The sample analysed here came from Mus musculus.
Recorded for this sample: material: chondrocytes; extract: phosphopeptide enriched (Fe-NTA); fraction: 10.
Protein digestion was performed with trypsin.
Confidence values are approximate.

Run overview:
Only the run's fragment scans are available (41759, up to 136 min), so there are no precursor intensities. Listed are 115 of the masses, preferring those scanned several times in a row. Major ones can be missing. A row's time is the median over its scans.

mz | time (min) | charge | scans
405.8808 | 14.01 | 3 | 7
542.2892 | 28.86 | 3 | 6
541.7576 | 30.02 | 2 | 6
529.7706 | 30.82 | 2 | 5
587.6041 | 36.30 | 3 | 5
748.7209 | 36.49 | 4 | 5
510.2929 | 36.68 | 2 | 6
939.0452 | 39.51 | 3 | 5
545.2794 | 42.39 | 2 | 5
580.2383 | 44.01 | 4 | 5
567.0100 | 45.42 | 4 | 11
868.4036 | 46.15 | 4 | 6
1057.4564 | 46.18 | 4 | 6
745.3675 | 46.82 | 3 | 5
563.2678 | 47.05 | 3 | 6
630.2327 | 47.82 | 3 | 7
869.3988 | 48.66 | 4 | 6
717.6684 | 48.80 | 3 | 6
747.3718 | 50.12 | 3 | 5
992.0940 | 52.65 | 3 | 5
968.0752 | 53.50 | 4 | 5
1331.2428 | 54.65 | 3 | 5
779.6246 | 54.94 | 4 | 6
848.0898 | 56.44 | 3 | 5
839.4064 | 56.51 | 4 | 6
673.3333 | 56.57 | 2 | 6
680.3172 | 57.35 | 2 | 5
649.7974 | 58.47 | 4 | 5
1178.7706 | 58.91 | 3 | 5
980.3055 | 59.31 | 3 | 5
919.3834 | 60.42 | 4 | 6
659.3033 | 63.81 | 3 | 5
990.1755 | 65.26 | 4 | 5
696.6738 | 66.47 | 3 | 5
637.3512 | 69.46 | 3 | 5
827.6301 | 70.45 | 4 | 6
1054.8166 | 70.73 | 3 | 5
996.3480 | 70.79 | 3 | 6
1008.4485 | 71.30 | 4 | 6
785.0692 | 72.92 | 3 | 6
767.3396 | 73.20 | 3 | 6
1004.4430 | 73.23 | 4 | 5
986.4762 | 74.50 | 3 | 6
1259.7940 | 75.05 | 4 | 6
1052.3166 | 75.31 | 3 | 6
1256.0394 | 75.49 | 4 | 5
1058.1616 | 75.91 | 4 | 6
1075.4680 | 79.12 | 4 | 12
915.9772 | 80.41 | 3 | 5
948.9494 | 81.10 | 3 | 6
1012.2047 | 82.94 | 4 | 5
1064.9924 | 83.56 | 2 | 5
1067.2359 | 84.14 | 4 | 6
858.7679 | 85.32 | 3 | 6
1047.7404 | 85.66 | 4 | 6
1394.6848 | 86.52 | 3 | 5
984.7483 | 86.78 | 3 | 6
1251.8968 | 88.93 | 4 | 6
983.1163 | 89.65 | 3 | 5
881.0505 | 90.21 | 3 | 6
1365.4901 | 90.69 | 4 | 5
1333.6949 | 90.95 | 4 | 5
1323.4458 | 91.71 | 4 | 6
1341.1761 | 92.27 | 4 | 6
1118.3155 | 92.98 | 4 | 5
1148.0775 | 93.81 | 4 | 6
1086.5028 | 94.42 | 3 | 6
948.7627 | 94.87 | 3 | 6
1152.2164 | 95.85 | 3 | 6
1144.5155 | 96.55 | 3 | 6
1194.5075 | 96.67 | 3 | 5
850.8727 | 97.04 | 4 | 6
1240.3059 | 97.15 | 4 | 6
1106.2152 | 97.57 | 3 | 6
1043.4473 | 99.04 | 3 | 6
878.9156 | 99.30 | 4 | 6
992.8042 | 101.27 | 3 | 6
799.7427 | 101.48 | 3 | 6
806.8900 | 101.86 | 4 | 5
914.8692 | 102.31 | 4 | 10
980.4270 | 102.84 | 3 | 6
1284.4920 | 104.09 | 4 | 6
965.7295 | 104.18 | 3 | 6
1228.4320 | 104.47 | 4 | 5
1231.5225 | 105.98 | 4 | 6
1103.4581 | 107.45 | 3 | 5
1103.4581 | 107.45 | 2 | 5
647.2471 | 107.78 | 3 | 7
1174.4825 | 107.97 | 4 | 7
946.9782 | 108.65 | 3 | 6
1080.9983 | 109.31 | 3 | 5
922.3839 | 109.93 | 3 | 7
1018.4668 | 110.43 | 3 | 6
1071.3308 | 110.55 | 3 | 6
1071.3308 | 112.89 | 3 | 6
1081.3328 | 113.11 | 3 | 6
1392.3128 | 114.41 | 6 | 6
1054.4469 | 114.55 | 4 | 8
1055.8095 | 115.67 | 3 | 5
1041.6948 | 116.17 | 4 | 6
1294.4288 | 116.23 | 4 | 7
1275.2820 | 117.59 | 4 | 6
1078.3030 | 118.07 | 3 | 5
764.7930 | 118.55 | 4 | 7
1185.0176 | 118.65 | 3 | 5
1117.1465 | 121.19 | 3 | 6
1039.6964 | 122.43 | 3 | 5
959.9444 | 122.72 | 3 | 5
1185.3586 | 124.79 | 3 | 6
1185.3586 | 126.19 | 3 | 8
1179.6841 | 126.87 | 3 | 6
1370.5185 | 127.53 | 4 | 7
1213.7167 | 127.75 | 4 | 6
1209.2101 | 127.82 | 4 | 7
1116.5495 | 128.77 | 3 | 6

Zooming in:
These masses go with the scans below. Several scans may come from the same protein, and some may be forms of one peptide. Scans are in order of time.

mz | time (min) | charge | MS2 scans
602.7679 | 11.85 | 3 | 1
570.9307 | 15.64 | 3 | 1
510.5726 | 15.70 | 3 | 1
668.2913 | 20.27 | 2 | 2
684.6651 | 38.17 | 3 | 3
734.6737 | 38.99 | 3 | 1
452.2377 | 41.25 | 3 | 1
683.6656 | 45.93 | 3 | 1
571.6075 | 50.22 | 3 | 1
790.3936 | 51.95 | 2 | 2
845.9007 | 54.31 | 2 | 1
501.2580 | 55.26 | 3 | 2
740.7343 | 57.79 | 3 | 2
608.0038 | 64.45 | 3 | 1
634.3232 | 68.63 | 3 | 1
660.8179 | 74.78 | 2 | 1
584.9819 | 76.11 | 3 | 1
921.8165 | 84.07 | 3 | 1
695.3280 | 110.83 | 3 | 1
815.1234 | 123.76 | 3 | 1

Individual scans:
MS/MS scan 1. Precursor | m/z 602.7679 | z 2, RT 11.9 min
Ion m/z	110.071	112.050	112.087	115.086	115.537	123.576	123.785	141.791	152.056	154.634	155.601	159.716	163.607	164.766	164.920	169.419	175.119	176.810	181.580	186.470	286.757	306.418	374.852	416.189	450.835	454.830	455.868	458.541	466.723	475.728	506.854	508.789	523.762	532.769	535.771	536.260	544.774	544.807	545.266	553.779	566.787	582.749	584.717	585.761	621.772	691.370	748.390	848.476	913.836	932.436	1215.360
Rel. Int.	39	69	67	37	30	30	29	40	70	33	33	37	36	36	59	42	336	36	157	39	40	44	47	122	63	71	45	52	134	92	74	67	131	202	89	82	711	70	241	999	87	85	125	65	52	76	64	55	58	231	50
Proposed sequence: (tmtpro)-DRDGS(ph)DR
Certainty: toss-up, 40%
Alternatives: another sequence or form (toss-up, 60%)
Assigned peaks:
ion	m/z
imm(R-NH3)	112.087
y(1)	175.119
y(4)-H3PO4	416.189
b(6)-H3PO4++	466.723
p-H3PO4++	553.779
b(3)	691.370
b(4)	748.390
b(6)-H3PO4	932.436

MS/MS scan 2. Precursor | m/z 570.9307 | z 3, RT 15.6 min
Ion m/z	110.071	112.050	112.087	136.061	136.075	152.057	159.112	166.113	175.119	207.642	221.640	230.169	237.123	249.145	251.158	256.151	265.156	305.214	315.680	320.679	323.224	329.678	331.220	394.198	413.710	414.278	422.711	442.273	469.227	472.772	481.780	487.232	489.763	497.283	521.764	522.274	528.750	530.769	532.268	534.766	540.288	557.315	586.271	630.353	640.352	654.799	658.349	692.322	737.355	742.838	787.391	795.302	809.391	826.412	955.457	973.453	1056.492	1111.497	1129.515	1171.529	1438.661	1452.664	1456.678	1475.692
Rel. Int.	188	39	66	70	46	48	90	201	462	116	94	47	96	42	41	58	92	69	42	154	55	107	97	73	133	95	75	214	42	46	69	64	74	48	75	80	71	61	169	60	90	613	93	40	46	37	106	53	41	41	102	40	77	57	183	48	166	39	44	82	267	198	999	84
Proposed sequence: (tmtpro)-HSEEGET(ph)PERR
Certainty: near certain, 99%
Assigned peaks:
ion	m/z
imm(H)	110.071
imm(R-NH3)	112.087
y(2)++	166.113
y(1)	175.119
b(1)++	221.640
b(2)-H2O++	256.151
b(2)++	265.156
whole tag	305.214
y(5)-H3PO4++	320.679
b(3)++	329.678
y(2)	331.220
b(4)++	394.198
a(1)	414.278
b(5)++	422.711
b(1)	442.273
b(6)++	487.232
b(7)-H3PO4++	528.750
y(4)-NH3	540.288
y(4)	557.315
y(10)-H3PO4++	586.271
a(3)	630.353
y(5)-H3PO4	640.352
b(3)	658.349
b(4)	787.391
b(6)	973.453
b(7)-H3PO4	1056.492
y(10)-H3PO4	1171.529

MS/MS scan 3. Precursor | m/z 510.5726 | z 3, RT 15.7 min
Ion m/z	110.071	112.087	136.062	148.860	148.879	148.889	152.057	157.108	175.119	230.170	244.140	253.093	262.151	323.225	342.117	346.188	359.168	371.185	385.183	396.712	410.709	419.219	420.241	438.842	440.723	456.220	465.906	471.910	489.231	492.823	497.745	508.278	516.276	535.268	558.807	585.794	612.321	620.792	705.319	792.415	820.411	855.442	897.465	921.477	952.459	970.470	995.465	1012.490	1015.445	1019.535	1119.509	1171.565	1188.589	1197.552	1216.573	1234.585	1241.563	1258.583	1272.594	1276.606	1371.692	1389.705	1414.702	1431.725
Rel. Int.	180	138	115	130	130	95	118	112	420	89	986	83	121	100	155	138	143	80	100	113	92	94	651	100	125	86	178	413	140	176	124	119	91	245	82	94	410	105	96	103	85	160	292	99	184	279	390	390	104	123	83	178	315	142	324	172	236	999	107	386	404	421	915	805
Proposed sequence: (tmtpro)-DDREPRDS(ph)R
Certainty: near certain, 99%
Assigned peaks:
ion	m/z
imm(R-NH3)	112.087
y(1)-H2O	157.108
y(1)	175.119
y(2)-H3PO4	244.140
y(2)	342.117
b(3)++	346.188
y(3)-H3PO4	359.168
y(6)-H3PO4++	371.185
b(4)++	410.709
b(1)	420.241
b(2)	535.268
b(7)-H2O++	585.794
y(5)-H3PO4	612.321
a(4)	792.415
b(4)	820.411
y(7)-H3PO4	897.465
y(8)-H3PO4	1012.490
b(7)-NH3	1171.565
b(7)	1188.589

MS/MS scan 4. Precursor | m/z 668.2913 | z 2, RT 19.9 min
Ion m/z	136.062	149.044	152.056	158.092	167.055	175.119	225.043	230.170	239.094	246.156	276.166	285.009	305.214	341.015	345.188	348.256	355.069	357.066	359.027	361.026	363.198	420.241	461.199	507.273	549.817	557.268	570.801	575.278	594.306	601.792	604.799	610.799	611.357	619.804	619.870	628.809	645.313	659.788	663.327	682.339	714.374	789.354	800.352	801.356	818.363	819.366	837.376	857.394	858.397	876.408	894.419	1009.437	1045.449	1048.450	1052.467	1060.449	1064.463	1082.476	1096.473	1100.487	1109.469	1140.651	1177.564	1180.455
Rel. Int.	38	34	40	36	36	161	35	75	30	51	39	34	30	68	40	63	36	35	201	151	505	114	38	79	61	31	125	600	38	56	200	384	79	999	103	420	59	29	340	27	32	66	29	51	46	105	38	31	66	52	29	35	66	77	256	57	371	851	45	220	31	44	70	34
Proposed sequence: (tmtpro)-DSSS(ph)PDSTR
Certainty: near certain, 98%
Assigned peaks:
ion	m/z
y(1)-NH3	158.092
y(1)	175.119
y(2)	276.166
whole tag	305.214
y(3)-H2O	345.188
y(3)	363.198
b(1)	420.241
y(4)-NH3	461.199
b(2)	507.273
y(5)-H2O	557.268
y(5)	575.278
b(3)	594.306
b(4)-H3PO4	663.327
y(8)-H3PO4	818.363

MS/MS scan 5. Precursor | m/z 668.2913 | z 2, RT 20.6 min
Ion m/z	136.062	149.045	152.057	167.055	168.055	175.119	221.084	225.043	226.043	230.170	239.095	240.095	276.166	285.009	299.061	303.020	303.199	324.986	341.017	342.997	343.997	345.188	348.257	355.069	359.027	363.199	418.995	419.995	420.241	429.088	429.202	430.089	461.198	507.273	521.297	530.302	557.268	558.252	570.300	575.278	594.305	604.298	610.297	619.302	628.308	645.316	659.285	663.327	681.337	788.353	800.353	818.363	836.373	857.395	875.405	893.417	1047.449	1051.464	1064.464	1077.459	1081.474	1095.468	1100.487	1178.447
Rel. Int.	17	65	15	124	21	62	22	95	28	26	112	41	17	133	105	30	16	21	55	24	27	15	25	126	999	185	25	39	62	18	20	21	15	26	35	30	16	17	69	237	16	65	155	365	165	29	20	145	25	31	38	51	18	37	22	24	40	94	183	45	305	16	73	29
Same precursor as scan 4. Recurring here: that scan's b(1), b(2), b(3), y(1), y(2), y(3) and y(5).
Proposed sequence: (tmtpro)-DSSS(ph)PDSTR
Certainty: near certain, 98%
Assigned peaks:
ion	m/z
y(1)	175.119
y(2)	276.166
y(3)-H2O	345.188
y(3)	363.199
b(1)	420.241
y(4)-NH3	461.198
b(2)	507.273
y(5)-H2O	557.268
y(5)-NH3	558.252
y(5)	575.278
b(3)	594.305
p-H3PO4++	619.302
p-H2O++	659.285
b(4)-H3PO4	663.327
y(8)-H3PO4	818.363
b(6)-H3PO4	875.405

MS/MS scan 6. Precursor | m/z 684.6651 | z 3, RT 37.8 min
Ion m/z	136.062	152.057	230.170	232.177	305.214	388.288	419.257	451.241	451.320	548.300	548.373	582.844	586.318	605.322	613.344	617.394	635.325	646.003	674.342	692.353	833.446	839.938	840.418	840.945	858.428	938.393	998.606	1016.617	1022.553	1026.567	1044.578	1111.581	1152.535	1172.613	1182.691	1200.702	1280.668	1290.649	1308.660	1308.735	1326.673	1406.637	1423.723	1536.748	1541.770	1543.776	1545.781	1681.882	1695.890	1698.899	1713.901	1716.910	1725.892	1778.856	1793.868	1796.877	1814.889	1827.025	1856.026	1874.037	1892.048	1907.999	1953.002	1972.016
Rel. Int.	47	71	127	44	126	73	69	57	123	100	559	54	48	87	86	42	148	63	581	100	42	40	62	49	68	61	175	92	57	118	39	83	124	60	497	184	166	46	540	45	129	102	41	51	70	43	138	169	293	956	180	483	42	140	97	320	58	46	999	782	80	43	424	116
Proposed sequence: (tmtpro)-NEGS(ph)PSPRQS(ph)PK(tmtpro)
Certainty: very likely, 90%
Assigned peaks:
ion	m/z
whole tag	305.214
b(1)	419.257
y(1)	451.320
b(2)	548.300
y(2)	548.373
b(3)	605.322
y(3)-H3PO4	617.394
b(4)-H3PO4	674.342
b(6)-H3PO4	858.428
b(6)-H2O	938.393
y(6)-H3PO4	998.606
b(8)-H3PO4	1111.581
y(8)-H3PO4	1182.691
y(8)	1280.668
b(10)-H3PO4	1406.637

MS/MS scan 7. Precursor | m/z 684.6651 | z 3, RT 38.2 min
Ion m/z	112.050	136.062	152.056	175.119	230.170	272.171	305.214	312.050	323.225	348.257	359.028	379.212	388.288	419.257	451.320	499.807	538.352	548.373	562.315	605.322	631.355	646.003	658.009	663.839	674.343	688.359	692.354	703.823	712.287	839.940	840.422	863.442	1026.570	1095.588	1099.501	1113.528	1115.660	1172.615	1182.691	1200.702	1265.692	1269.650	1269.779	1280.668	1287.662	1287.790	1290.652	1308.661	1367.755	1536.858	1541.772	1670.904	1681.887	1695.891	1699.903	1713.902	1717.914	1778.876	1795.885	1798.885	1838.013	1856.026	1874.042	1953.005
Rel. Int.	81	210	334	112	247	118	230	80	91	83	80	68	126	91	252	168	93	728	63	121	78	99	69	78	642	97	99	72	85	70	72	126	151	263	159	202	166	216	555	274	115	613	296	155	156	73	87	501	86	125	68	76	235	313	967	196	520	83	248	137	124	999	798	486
The same precursor as scan 6 and at about the same time. The peaks in common include scan 6's b(1), b(3), y(1), y(2) and y(8).
Proposed sequence: (tmtpro)-NEGS(ph)PSPRQS(ph)PK(tmtpro)
Certainty: very likely, 85%
Alternatives: (tmtpro)-NEGSPS(ph)PRQS(ph)PK(tmtpro) (long shot, 10%)
Too few site-determining ions to place the modification firmly.
Assigned peaks (top candidate):
ion	m/z
whole tag	305.214
b(1)	419.257
y(1)	451.320
y(6)-H3PO4++	499.807
y(2)	548.373
b(3)	605.322
b(4)-H3PO4	674.343
b(10)-H3PO4++	703.823
y(8)-H3PO4	1182.691
y(8)	1280.668

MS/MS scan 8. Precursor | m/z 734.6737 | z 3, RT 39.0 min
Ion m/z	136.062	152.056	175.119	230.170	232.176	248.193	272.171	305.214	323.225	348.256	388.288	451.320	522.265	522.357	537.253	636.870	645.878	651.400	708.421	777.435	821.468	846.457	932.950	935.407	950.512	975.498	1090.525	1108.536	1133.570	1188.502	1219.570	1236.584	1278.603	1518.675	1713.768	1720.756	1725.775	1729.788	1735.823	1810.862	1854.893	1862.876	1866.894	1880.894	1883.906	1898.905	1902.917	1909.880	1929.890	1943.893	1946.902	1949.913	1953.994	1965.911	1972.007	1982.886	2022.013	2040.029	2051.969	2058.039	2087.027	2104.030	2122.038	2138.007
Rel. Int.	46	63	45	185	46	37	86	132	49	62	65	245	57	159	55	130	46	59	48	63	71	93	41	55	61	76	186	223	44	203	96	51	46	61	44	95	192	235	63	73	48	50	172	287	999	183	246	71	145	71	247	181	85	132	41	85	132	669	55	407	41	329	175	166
Proposed sequence: (tmtpro)-GC(cam)VRS(ph)EDESM(ox)EAK(tmtpro)
Certainty: likely, 75%
Alternatives: (tmtpro)-GC(cam)VRSEDES(ph)M(ox)EAK(tmtpro) (long shot, 15%)
Too few site-determining ions to place the modification firmly.
Assigned peaks (top candidate):
ion	m/z
whole tag	305.214
y(1)	451.320
b(2)	522.265
y(2)	522.357
y(3)	651.400
b(4)	777.435
y(5)-CH4SO	821.468
b(5)-H3PO4	846.457
y(6)-CH4SO	950.512
b(6)-H3PO4	975.498
b(7)-H3PO4	1090.525
b(7)	1188.502
b(8)-H3PO4	1219.570

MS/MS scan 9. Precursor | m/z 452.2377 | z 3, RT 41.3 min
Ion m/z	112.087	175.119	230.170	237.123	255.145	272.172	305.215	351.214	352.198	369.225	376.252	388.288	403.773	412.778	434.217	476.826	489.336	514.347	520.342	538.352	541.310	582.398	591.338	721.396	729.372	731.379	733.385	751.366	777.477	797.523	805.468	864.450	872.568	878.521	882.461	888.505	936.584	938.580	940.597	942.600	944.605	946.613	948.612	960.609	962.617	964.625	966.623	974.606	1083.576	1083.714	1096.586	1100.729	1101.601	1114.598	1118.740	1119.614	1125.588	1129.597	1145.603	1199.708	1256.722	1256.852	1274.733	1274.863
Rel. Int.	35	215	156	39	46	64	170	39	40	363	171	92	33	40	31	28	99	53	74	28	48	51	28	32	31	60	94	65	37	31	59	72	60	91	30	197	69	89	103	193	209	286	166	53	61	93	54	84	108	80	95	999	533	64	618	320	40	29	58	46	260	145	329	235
Proposed sequence: (tmtpro)-ALC(cam)RT(ph)PPR
Certainty: near certain, 99%
Assigned peaks:
ion	m/z
imm(R-NH3)	112.087
y(1)	175.119
y(2)-NH3	255.145
y(2)	272.172
whole tag	305.215
y(3)-H2O	351.214
y(3)-NH3	352.198
y(3)	369.225
b(1)	376.252
b(2)	489.336
a(4)	777.477
b(4)	805.468
b(5)-H3PO4	888.505

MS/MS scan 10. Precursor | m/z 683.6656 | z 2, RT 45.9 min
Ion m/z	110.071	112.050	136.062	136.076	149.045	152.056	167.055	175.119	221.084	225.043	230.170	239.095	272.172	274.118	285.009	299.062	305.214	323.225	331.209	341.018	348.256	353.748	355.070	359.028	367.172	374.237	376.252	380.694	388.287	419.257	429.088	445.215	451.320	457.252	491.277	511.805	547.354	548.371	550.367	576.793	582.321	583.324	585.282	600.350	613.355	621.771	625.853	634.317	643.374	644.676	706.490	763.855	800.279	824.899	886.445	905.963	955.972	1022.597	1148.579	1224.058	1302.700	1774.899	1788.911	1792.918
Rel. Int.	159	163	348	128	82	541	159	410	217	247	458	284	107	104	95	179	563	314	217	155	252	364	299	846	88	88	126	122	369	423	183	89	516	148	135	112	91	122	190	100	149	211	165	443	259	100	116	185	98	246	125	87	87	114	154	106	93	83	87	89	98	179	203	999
Proposed sequence: unidentified

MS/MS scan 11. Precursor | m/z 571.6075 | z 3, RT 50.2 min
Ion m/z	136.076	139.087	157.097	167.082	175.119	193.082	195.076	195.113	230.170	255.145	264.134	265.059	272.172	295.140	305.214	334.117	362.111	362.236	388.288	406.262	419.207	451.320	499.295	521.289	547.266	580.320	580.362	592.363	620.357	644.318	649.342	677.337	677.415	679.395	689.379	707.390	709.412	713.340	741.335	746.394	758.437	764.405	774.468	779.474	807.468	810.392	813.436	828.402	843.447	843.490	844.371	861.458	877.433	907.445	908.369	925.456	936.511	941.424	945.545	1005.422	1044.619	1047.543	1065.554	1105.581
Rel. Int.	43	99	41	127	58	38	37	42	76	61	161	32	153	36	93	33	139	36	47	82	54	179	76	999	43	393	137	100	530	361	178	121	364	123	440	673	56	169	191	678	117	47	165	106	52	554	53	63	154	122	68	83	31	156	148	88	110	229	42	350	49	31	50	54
Proposed sequence: (tmtpro)-TDVSPPS(ph)PQM(ox)PR isolated at M+1
Certainty: near certain, 99%
Assigned peaks:
ion	m/z
y(1)	175.119
internal PP	195.113
y(2)-NH3	255.145
internal PS(ph)	265.059
y(2)	272.172
whole tag	305.214
internal PPS(ph)	362.111
b(1)	406.262
y(3)	419.207
b(2)	521.289
y(4)	547.266
y(5)-CH4SO	580.320
a(3)	592.363
b(3)	620.357
y(5)	644.318
a(4)	679.395
b(4)-H2O	689.379
b(4)	707.390
y(6)-H3PO4	713.340
y(7)-H3PO4	810.392
y(7)-CH4SO	844.371
y(8)-H3PO4	907.445
y(7)	908.369
y(8)-CH4SO	941.424
y(8)	1005.422

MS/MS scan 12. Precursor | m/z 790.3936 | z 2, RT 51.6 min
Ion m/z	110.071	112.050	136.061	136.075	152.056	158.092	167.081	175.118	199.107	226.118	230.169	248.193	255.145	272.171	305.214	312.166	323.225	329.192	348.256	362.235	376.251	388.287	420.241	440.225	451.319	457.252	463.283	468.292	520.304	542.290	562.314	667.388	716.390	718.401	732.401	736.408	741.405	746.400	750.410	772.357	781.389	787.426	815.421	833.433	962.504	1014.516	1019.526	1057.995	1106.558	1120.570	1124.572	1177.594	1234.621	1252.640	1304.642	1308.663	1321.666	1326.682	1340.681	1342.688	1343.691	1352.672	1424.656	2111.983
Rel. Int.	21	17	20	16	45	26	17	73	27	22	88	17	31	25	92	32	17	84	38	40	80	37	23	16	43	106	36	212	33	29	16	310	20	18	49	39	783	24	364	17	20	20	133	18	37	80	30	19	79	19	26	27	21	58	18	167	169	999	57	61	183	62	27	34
Proposed sequence: (tmtpro)-ASGPES(ph)PLQGPR
Certainty: near certain, 99%
Assigned peaks:
ion	m/z
y(1)-NH3	158.092
y(1)	175.118
y(2)-NH3	255.145
y(2)	272.171
whole tag	305.214
y(3)-NH3	312.166
y(3)	329.192
a(1)	348.256
b(1)	376.251
y(4)-NH3	440.225
y(4)	457.252
b(2)	463.283
b(3)	520.304
y(6)	667.388
a(5)	718.401
y(7)-H3PO4	736.408
p-H3PO4++	741.405
b(5)	746.400
p-H2O++	781.389
b(6)-H3PO4	815.421
y(9)-H3PO4	962.504
y(10)-H3PO4	1019.526
y(11)-H3PO4	1106.558

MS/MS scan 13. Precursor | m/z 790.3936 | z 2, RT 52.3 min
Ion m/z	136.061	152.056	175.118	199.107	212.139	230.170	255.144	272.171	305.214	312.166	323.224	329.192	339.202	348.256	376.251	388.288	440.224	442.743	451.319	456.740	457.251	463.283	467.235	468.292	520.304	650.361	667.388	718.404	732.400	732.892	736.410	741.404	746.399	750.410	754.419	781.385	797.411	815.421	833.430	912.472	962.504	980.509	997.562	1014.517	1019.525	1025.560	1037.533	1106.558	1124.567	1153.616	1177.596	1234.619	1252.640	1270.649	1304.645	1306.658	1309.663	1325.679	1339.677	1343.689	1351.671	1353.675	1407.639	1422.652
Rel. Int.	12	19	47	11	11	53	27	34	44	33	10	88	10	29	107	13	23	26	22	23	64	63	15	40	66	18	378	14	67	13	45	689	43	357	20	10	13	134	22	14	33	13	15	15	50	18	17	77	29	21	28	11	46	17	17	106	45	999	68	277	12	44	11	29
The same precursor as scan 12. The peaks in common include scan 12's b(2), b(3), b(5), y(1), y(2), y(3), y(4) and y(6).
Proposed sequence: (tmtpro)-ASGPES(ph)PLQGPR
Certainty: near certain, 99%
Assigned peaks:
ion	m/z
y(1)	175.118
y(2)-NH3	255.144
y(2)	272.171
whole tag	305.214
y(3)-NH3	312.166
y(3)	329.192
internal PLQ	339.202
a(1)	348.256
b(1)	376.251
y(4)-NH3	440.224
y(4)	457.251
b(2)	463.283
b(3)	520.304
y(6)-NH3	650.361
y(6)	667.388
a(5)	718.404
y(7)-H3PO4	736.410
p-H3PO4++	741.404
b(5)	746.399
p-H2O++	781.385
b(6)-H3PO4	815.421
b(7)-H3PO4	912.472
y(9)-H3PO4	962.504
y(10)-H3PO4	1019.525
b(8)-H3PO4	1025.560
y(11)-H3PO4	1106.558
b(9)-H3PO4	1153.616

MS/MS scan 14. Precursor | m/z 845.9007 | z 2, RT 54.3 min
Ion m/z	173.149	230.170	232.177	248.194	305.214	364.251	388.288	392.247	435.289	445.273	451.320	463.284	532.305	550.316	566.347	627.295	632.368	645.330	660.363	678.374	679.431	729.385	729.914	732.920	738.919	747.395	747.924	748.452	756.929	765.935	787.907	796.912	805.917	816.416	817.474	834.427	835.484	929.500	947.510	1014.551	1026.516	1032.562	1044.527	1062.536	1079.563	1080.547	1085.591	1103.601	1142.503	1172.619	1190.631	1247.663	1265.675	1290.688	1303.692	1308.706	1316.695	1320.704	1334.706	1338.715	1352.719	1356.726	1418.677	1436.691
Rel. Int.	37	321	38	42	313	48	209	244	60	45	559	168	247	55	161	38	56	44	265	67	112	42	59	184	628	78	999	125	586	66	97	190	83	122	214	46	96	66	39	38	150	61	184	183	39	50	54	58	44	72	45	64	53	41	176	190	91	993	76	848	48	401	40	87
Proposed sequence: (tmtpro)-SASQS(ph)S(ph)LDK(tmtpro)
Certainty: very likely, 90%
Alternatives: (tmtpro)-SAS(ph)QSS(ph)LDK(tmtpro) (long shot, 10%)
Too few site-determining ions to place the modification firmly.
Assigned peaks (top candidate):
ion	m/z
whole tag	305.214
a(1)	364.251
b(1)	392.247
a(2)	435.289
b(2)-H2O	445.273
y(1)	451.320
b(2)	463.284
b(3)-H2O	532.305
b(3)	550.316
y(2)	566.347
b(4)-H2O	660.363
b(4)	678.374
y(3)	679.431
b(5)-H3PO4	747.395
y(4)-H3PO4	748.452
p-H3PO4++	796.912
b(8)-H3PO4	1142.503

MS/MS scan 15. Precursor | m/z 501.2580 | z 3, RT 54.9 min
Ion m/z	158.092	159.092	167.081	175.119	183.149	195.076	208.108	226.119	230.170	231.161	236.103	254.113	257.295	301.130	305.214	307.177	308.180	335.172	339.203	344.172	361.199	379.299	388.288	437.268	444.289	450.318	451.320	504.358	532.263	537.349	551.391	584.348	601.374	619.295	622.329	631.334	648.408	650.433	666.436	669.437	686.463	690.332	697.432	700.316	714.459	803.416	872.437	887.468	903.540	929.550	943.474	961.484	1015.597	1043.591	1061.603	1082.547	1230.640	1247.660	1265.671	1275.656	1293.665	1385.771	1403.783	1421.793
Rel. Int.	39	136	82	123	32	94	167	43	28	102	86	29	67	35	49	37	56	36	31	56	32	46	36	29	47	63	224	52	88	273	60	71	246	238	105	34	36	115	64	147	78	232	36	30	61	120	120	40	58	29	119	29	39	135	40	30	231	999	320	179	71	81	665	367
Proposed sequence: (tmtpro)-RAS(ph)LASGNWR
Certainty: near certain, 99%
Assigned peaks:
ion	m/z
y(1)-NH3	158.092
imm(W)	159.092
y(1)	175.119
b(1)++	231.161
whole tag	305.214
y(2)-NH3	344.172
y(2)	361.199
a(2)	504.358
y(4)	532.263
b(3)-H3PO4	601.374
y(5)	619.295
y(6)	690.332
b(4)-H3PO4	714.459
y(7)	803.416
y(8)-H3PO4	872.437
b(7)-H3PO4	929.550
y(9)-H3PO4	943.474
b(8)-H3PO4	1043.591

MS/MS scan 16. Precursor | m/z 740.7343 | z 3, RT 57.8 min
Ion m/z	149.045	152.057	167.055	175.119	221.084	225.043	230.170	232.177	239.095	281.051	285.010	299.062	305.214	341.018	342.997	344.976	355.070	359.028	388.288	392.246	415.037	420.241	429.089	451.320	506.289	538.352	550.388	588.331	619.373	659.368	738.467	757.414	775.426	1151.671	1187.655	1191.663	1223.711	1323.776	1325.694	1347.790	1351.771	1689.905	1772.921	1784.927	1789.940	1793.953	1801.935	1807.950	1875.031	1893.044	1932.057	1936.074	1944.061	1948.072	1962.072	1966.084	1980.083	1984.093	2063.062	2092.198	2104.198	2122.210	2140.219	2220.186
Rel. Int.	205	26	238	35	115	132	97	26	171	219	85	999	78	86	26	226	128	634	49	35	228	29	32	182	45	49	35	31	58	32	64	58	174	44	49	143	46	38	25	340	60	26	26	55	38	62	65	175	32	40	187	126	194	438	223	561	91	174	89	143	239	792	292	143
Proposed sequence: (tmtpro)-SNLSS(ph)PVRQESTVK(tmtpro)
Certainty: likely, 75%
Alternatives: (tmtpro)-SNLS(ph)SPVRQESTVK(tmtpro) (long shot, 15%)
Too few site-determining ions to place the modification firmly.
Assigned peaks (top candidate):
ion	m/z
whole tag	305.214
b(1)	392.246
y(1)	451.320
b(2)	506.289
y(2)	550.388
b(3)	619.373
y(4)	738.467
b(5)-H3PO4	775.426
y(7)	1151.671
y(9)	1347.790
p	2220.186

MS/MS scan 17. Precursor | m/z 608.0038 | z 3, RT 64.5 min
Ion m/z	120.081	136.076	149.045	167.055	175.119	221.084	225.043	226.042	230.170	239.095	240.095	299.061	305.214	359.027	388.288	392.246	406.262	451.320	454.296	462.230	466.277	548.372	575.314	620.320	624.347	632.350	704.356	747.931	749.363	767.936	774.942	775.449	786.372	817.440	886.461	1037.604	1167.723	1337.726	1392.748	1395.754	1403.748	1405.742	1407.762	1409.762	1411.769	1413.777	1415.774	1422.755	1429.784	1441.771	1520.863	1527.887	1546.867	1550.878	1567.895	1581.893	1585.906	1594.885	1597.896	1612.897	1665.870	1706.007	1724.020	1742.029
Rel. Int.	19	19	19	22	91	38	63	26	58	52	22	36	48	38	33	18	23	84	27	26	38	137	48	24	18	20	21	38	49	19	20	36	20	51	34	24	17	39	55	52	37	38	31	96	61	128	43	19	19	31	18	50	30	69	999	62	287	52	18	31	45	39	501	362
Proposed sequence: (tmtpro)-TK(tmtpro)S(ph)LEITGER
Certainty: very likely, 90%
Assigned peaks:
ion	m/z
y(1)	175.119
whole tag	305.214
b(1)	406.262
b(3)-H3PO4++	454.296
y(4)	462.230
y(5)	575.314
b(5)++	624.347
y(6)	704.356
b(9)-H3PO4++	775.449
y(7)	817.440
y(8)-H3PO4	886.461

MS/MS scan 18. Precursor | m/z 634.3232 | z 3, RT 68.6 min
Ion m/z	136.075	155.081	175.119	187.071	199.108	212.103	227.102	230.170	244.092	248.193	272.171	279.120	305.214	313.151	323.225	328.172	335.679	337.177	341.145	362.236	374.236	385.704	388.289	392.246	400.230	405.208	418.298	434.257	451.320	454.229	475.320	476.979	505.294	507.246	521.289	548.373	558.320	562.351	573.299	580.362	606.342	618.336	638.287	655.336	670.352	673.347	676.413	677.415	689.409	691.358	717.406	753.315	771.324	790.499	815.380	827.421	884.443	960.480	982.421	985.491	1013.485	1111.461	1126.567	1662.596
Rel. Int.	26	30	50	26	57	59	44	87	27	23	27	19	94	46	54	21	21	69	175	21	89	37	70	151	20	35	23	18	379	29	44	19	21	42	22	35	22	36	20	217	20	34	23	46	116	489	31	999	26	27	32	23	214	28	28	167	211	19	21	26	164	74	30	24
Proposed sequence: (tmtpro)-SPS(ph)DPGGELPEK(tmtpro)
Certainty: toss-up, 60%
Alternatives: (tmtpro)-S(ph)PSDPGGELPEK(tmtpro) (toss-up, 40%)
Too few site-determining ions to place the modification firmly.
Assigned peaks (top candidate):
ion	m/z
internal PG	155.081
internal GE	187.071
internal PE-CO	199.108
internal PGG	212.103
internal PE	227.102
internal GGE	244.092
whole tag	305.214
internal PGGE	341.145
b(1)	392.246
y(1)	451.320
internal PGGEL	454.229
b(3)-H3PO4	558.320
y(2)-H2O	562.351
y(2)	580.362
b(3)-H2O	638.287
b(4)-H3PO4	673.347
y(3)	677.415
b(4)-H2O	753.315
b(4)	771.324
y(4)	790.499
b(6)-H3PO4	827.421
b(7)-H3PO4	884.443
b(7)	982.421
b(8)-H3PO4	1013.485
b(8)	1111.461
b(9)-H3PO4	1126.567

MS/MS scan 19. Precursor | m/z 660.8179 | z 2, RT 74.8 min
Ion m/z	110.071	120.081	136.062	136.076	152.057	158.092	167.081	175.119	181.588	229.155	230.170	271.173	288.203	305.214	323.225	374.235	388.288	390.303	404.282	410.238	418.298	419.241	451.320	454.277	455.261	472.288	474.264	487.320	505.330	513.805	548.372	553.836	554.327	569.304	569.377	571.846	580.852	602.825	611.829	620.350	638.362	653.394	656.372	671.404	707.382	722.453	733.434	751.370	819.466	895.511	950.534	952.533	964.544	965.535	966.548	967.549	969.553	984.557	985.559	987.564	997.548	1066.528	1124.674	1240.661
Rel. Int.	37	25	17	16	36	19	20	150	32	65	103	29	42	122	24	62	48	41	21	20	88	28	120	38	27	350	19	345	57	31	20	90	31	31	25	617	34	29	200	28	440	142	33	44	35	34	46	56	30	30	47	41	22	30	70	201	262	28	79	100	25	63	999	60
Proposed sequence: (tmtpro)-LS(ph)PS(ph)PSLR
Certainty: near certain, 99%
Assigned peaks:
ion	m/z
y(1)-NH3	158.092
y(1)	175.119
y(2)-NH3	271.173
y(2)	288.203
whole tag	305.214
a(1)	390.303
b(1)	418.298
y(4)-H2O	454.277
y(4)-NH3	455.261
y(4)	472.288
b(2)-H3PO4	487.320
p-H3PO4++	611.829
y(6)-H3PO4	638.362
b(4)-H3PO4	751.370

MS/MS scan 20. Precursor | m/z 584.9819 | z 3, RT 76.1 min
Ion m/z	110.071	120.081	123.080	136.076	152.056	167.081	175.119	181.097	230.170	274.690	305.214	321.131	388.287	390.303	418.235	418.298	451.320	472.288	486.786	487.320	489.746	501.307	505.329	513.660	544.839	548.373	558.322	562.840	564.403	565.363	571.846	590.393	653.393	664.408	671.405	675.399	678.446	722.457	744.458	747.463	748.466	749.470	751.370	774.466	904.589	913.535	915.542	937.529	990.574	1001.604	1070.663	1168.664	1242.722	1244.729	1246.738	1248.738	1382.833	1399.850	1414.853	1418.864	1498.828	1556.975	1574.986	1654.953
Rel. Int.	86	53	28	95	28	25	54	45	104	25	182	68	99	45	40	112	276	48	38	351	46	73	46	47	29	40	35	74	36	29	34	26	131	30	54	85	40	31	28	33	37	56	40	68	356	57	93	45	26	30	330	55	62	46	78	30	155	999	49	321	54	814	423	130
Proposed sequence: (tmtpro)-LS(ph)PS(ph)PSLRK(tmtpro)
Certainty: very likely, 95%
Assigned peaks:
ion	m/z
whole tag	305.214
a(1)	390.303
b(1)	418.298
y(1)	451.320
b(2)-H3PO4	487.320
y(2)-NH3	590.393
b(4)-H3PO4	751.370
y(5)	904.589
y(7)-H3PO4	1070.663
y(7)	1168.664

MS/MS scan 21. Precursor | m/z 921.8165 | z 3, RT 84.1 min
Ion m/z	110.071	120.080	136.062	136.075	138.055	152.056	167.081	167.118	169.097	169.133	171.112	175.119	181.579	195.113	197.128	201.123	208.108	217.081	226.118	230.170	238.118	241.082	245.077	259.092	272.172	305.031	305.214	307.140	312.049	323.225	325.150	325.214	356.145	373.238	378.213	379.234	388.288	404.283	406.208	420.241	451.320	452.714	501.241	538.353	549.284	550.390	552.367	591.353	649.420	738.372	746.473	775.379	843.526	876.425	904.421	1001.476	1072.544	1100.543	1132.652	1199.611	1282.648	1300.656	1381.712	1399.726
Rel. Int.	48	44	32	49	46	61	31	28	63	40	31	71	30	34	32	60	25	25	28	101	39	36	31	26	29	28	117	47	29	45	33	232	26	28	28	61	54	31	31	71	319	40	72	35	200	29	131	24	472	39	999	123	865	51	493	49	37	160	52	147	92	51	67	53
Proposed sequence: (tmtpro)-DEPEEPVVTVSS(ph)PAVPPPTK(tmtpro)
Certainty: very likely, 85%
Alternatives: (tmtpro)-DEPEEPVVTVS(ph)SPAVPPPTK(tmtpro) (long shot, 10%)
Too few site-determining ions to place the modification firmly.
Assigned peaks (top candidate):
ion	m/z
internal PP-CO	167.118
internal PA	169.097
internal PV-CO	169.133
internal AV	171.112
internal PP	195.113
internal PV	197.128
internal VT	201.123
internal EE-H2O	241.082
internal EE	259.092
whole tag	305.214
y(3)++	325.214
internal EPE	356.145
b(1)	420.241
y(1)	451.320
b(2)	549.284
y(2)	552.367
y(3)	649.420
y(4)	746.473
b(4)	775.379
y(5)	843.526
a(5)	876.425
b(5)	904.421
b(6)	1001.476
a(7)	1072.544
b(7)	1100.543
b(8)	1199.611
b(9)-H2O	1282.648
b(9)	1300.656
b(10)-H2O	1381.712
b(10)	1399.726

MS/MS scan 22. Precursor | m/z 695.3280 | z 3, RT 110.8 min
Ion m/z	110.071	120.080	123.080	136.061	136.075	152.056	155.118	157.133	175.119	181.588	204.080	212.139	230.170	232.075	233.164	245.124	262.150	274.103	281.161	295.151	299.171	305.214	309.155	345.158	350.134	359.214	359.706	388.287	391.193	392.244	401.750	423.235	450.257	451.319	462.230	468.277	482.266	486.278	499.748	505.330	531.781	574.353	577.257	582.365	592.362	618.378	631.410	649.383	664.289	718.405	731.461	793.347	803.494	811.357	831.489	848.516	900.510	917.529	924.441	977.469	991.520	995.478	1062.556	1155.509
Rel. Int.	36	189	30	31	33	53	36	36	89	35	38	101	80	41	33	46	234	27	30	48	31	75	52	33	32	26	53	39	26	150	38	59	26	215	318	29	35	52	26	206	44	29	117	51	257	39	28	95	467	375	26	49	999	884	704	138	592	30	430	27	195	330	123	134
Proposed sequence: (tmtpro)-SLSGS(ph)LC(cam)ALFSDAESR
Certainty: near certain, 99%
Assigned peaks:
ion	m/z
imm(F)	120.080
y(1)	175.119
internal C(cam)A-CO	204.080
internal C(cam)A	232.075
y(2)-NH3	245.124
y(2)	262.150
internal SDA	274.103
whole tag	305.214
internal LC(cam)A	345.158
internal FSD	350.134
y(3)	391.193
b(1)	392.244
y(4)	462.230
b(2)	505.330
b(3)-H2O	574.353
y(5)	577.257
b(3)	592.362
b(4)	649.383
y(6)	664.289
b(5)-H3PO4	718.405
y(7)-H2O	793.347
y(7)	811.357
b(6)-H3PO4	831.489
y(8)	924.441
y(9)-H2O	977.469
b(7)-H3PO4	991.520
y(9)	995.478
b(8)-H3PO4	1062.556
y(10)	1155.509

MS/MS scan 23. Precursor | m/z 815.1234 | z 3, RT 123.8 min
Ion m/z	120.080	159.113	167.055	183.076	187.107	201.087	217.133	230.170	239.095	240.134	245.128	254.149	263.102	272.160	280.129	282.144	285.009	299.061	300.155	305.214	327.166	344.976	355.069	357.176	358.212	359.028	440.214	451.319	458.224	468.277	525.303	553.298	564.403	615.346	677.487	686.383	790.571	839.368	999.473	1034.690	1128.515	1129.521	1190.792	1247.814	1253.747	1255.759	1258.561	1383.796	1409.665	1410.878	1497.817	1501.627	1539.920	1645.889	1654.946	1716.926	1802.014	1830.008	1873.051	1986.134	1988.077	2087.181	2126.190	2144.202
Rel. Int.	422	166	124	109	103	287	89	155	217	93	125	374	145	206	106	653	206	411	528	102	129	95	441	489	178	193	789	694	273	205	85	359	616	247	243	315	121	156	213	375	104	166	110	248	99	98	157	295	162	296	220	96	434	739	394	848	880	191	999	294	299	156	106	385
Proposed sequence: (ac)-ASVGTLAFDEYGRPFLIIK(tmtpro)
Certainty: near certain, 99%
Assigned peaks:
ion	m/z
imm(F)	120.080
internal SV-CO	159.113
b(2)-H2O	183.076
internal SV	187.107
b(2)	201.087
internal PF-CO	217.133
internal PF	245.128
internal FD	263.102
a(3)	272.160
b(3)-H2O	282.144
b(3)	300.155
whole tag	305.214
b(4)	357.176
internal PFL	358.212
b(5)-H2O	440.214
y(1)	451.319
b(5)	458.224
b(6)-H2O	553.298
y(2)	564.403
y(3)	677.487
y(4)	790.571
y(6)	1034.690
y(7)	1190.792
y(8)	1247.814
b(13)	1409.665
y(9)	1410.878
y(10)	1539.920
y(11)	1654.946
y(12)	1802.014
y(13)	1873.051
y(14)	1986.134
y(15)	2087.181
y(16)-H2O	2126.190
y(16)	2144.202

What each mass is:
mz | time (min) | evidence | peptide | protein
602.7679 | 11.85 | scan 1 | (tmtpro)-DRDGS(ph)DR (only a guess) | Zc3h13, if the peptide is right
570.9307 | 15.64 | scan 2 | (tmtpro)-HSEEGET(ph)PERR | Kmt2b
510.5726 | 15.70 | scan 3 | (tmtpro)-DDREPRDS(ph)R | Zc3h13
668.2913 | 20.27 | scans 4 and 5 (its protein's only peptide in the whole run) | (tmtpro)-DSSS(ph)PDSTR | Spats2l (rests on one peptide)
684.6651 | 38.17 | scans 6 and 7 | (tmtpro)-NEGS(ph)PSPRQS(ph)PK(tmtpro) | Zc3h13
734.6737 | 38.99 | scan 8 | (tmtpro)-GC(cam)VRS(ph)EDESM(ox)EAK(tmtpro) (site uncertain) | Kmt2b
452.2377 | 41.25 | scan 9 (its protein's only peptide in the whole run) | (tmtpro)-ALC(cam)RT(ph)PPR | Cep152 (rests on one peptide)
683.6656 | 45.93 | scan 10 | unknown | -
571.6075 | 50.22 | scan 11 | (tmtpro)-TDVSPPS(ph)PQM(ox)PR isolated at M+1 | Camsap1
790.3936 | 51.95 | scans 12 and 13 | (tmtpro)-ASGPES(ph)PLQGPR | Kmt2b
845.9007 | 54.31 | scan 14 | (tmtpro)-SASQS(ph)S(ph)LDK(tmtpro) (site uncertain) | Spag9
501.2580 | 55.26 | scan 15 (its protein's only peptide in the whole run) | (tmtpro)-RAS(ph)LASGNWR | Maged1 (rests on one peptide)
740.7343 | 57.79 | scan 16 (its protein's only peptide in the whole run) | (tmtpro)-SNLSS(ph)PVRQESTVK(tmtpro) (site uncertain) | Itgb3bp (rests on one peptide)
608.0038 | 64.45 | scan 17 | (tmtpro)-TK(tmtpro)S(ph)LEITGER | Zc3h13
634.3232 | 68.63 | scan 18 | (tmtpro)-SPS(ph)DPGGELPEK(tmtpro) (site uncertain) | Camsap1
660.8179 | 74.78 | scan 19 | (tmtpro)-LS(ph)PS(ph)PSLR | Zc3h13
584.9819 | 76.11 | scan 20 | (tmtpro)-LS(ph)PS(ph)PSLRK(tmtpro) | Zc3h13
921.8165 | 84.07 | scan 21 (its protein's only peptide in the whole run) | (tmtpro)-DEPEEPVVTVSS(ph)PAVPPPTK(tmtpro) (site uncertain) | Brd4 (rests on one peptide)
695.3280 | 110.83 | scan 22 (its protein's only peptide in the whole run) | (tmtpro)-SLSGS(ph)LC(cam)ALFSDAESR | Eif2b4 (rests on one peptide)
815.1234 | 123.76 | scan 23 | (ac)-ASVGTLAFDEYGRPFLIIK(tmtpro) | Cct5

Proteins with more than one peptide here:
- Scans 2, 8, 12 and 13: 3 peptides of Histone-lysine N-methyltransferase 2B (Kmt2b, O08550). These scans cover residues 845-857, 861-872 and 1484-1494 of its 2713 residues.
- Scans 3, 6, 7, 17, 19 and 20: 5 peptides of Zinc finger CCCH domain-containing protein 13 (Zc3h13, E9Q784). These scans cover residues 206-214, 441-449, 904-915 and 1303-1312 of its 1729 residues. Scan 1 may belong here too.
- Scans 11 and 18: 2 peptides of Calmodulin-regulated spectrin-associated protein 1 (Camsap1, A2AHC3). These scans cover residues 547-558 and 1133-1144 of its 1581 residues.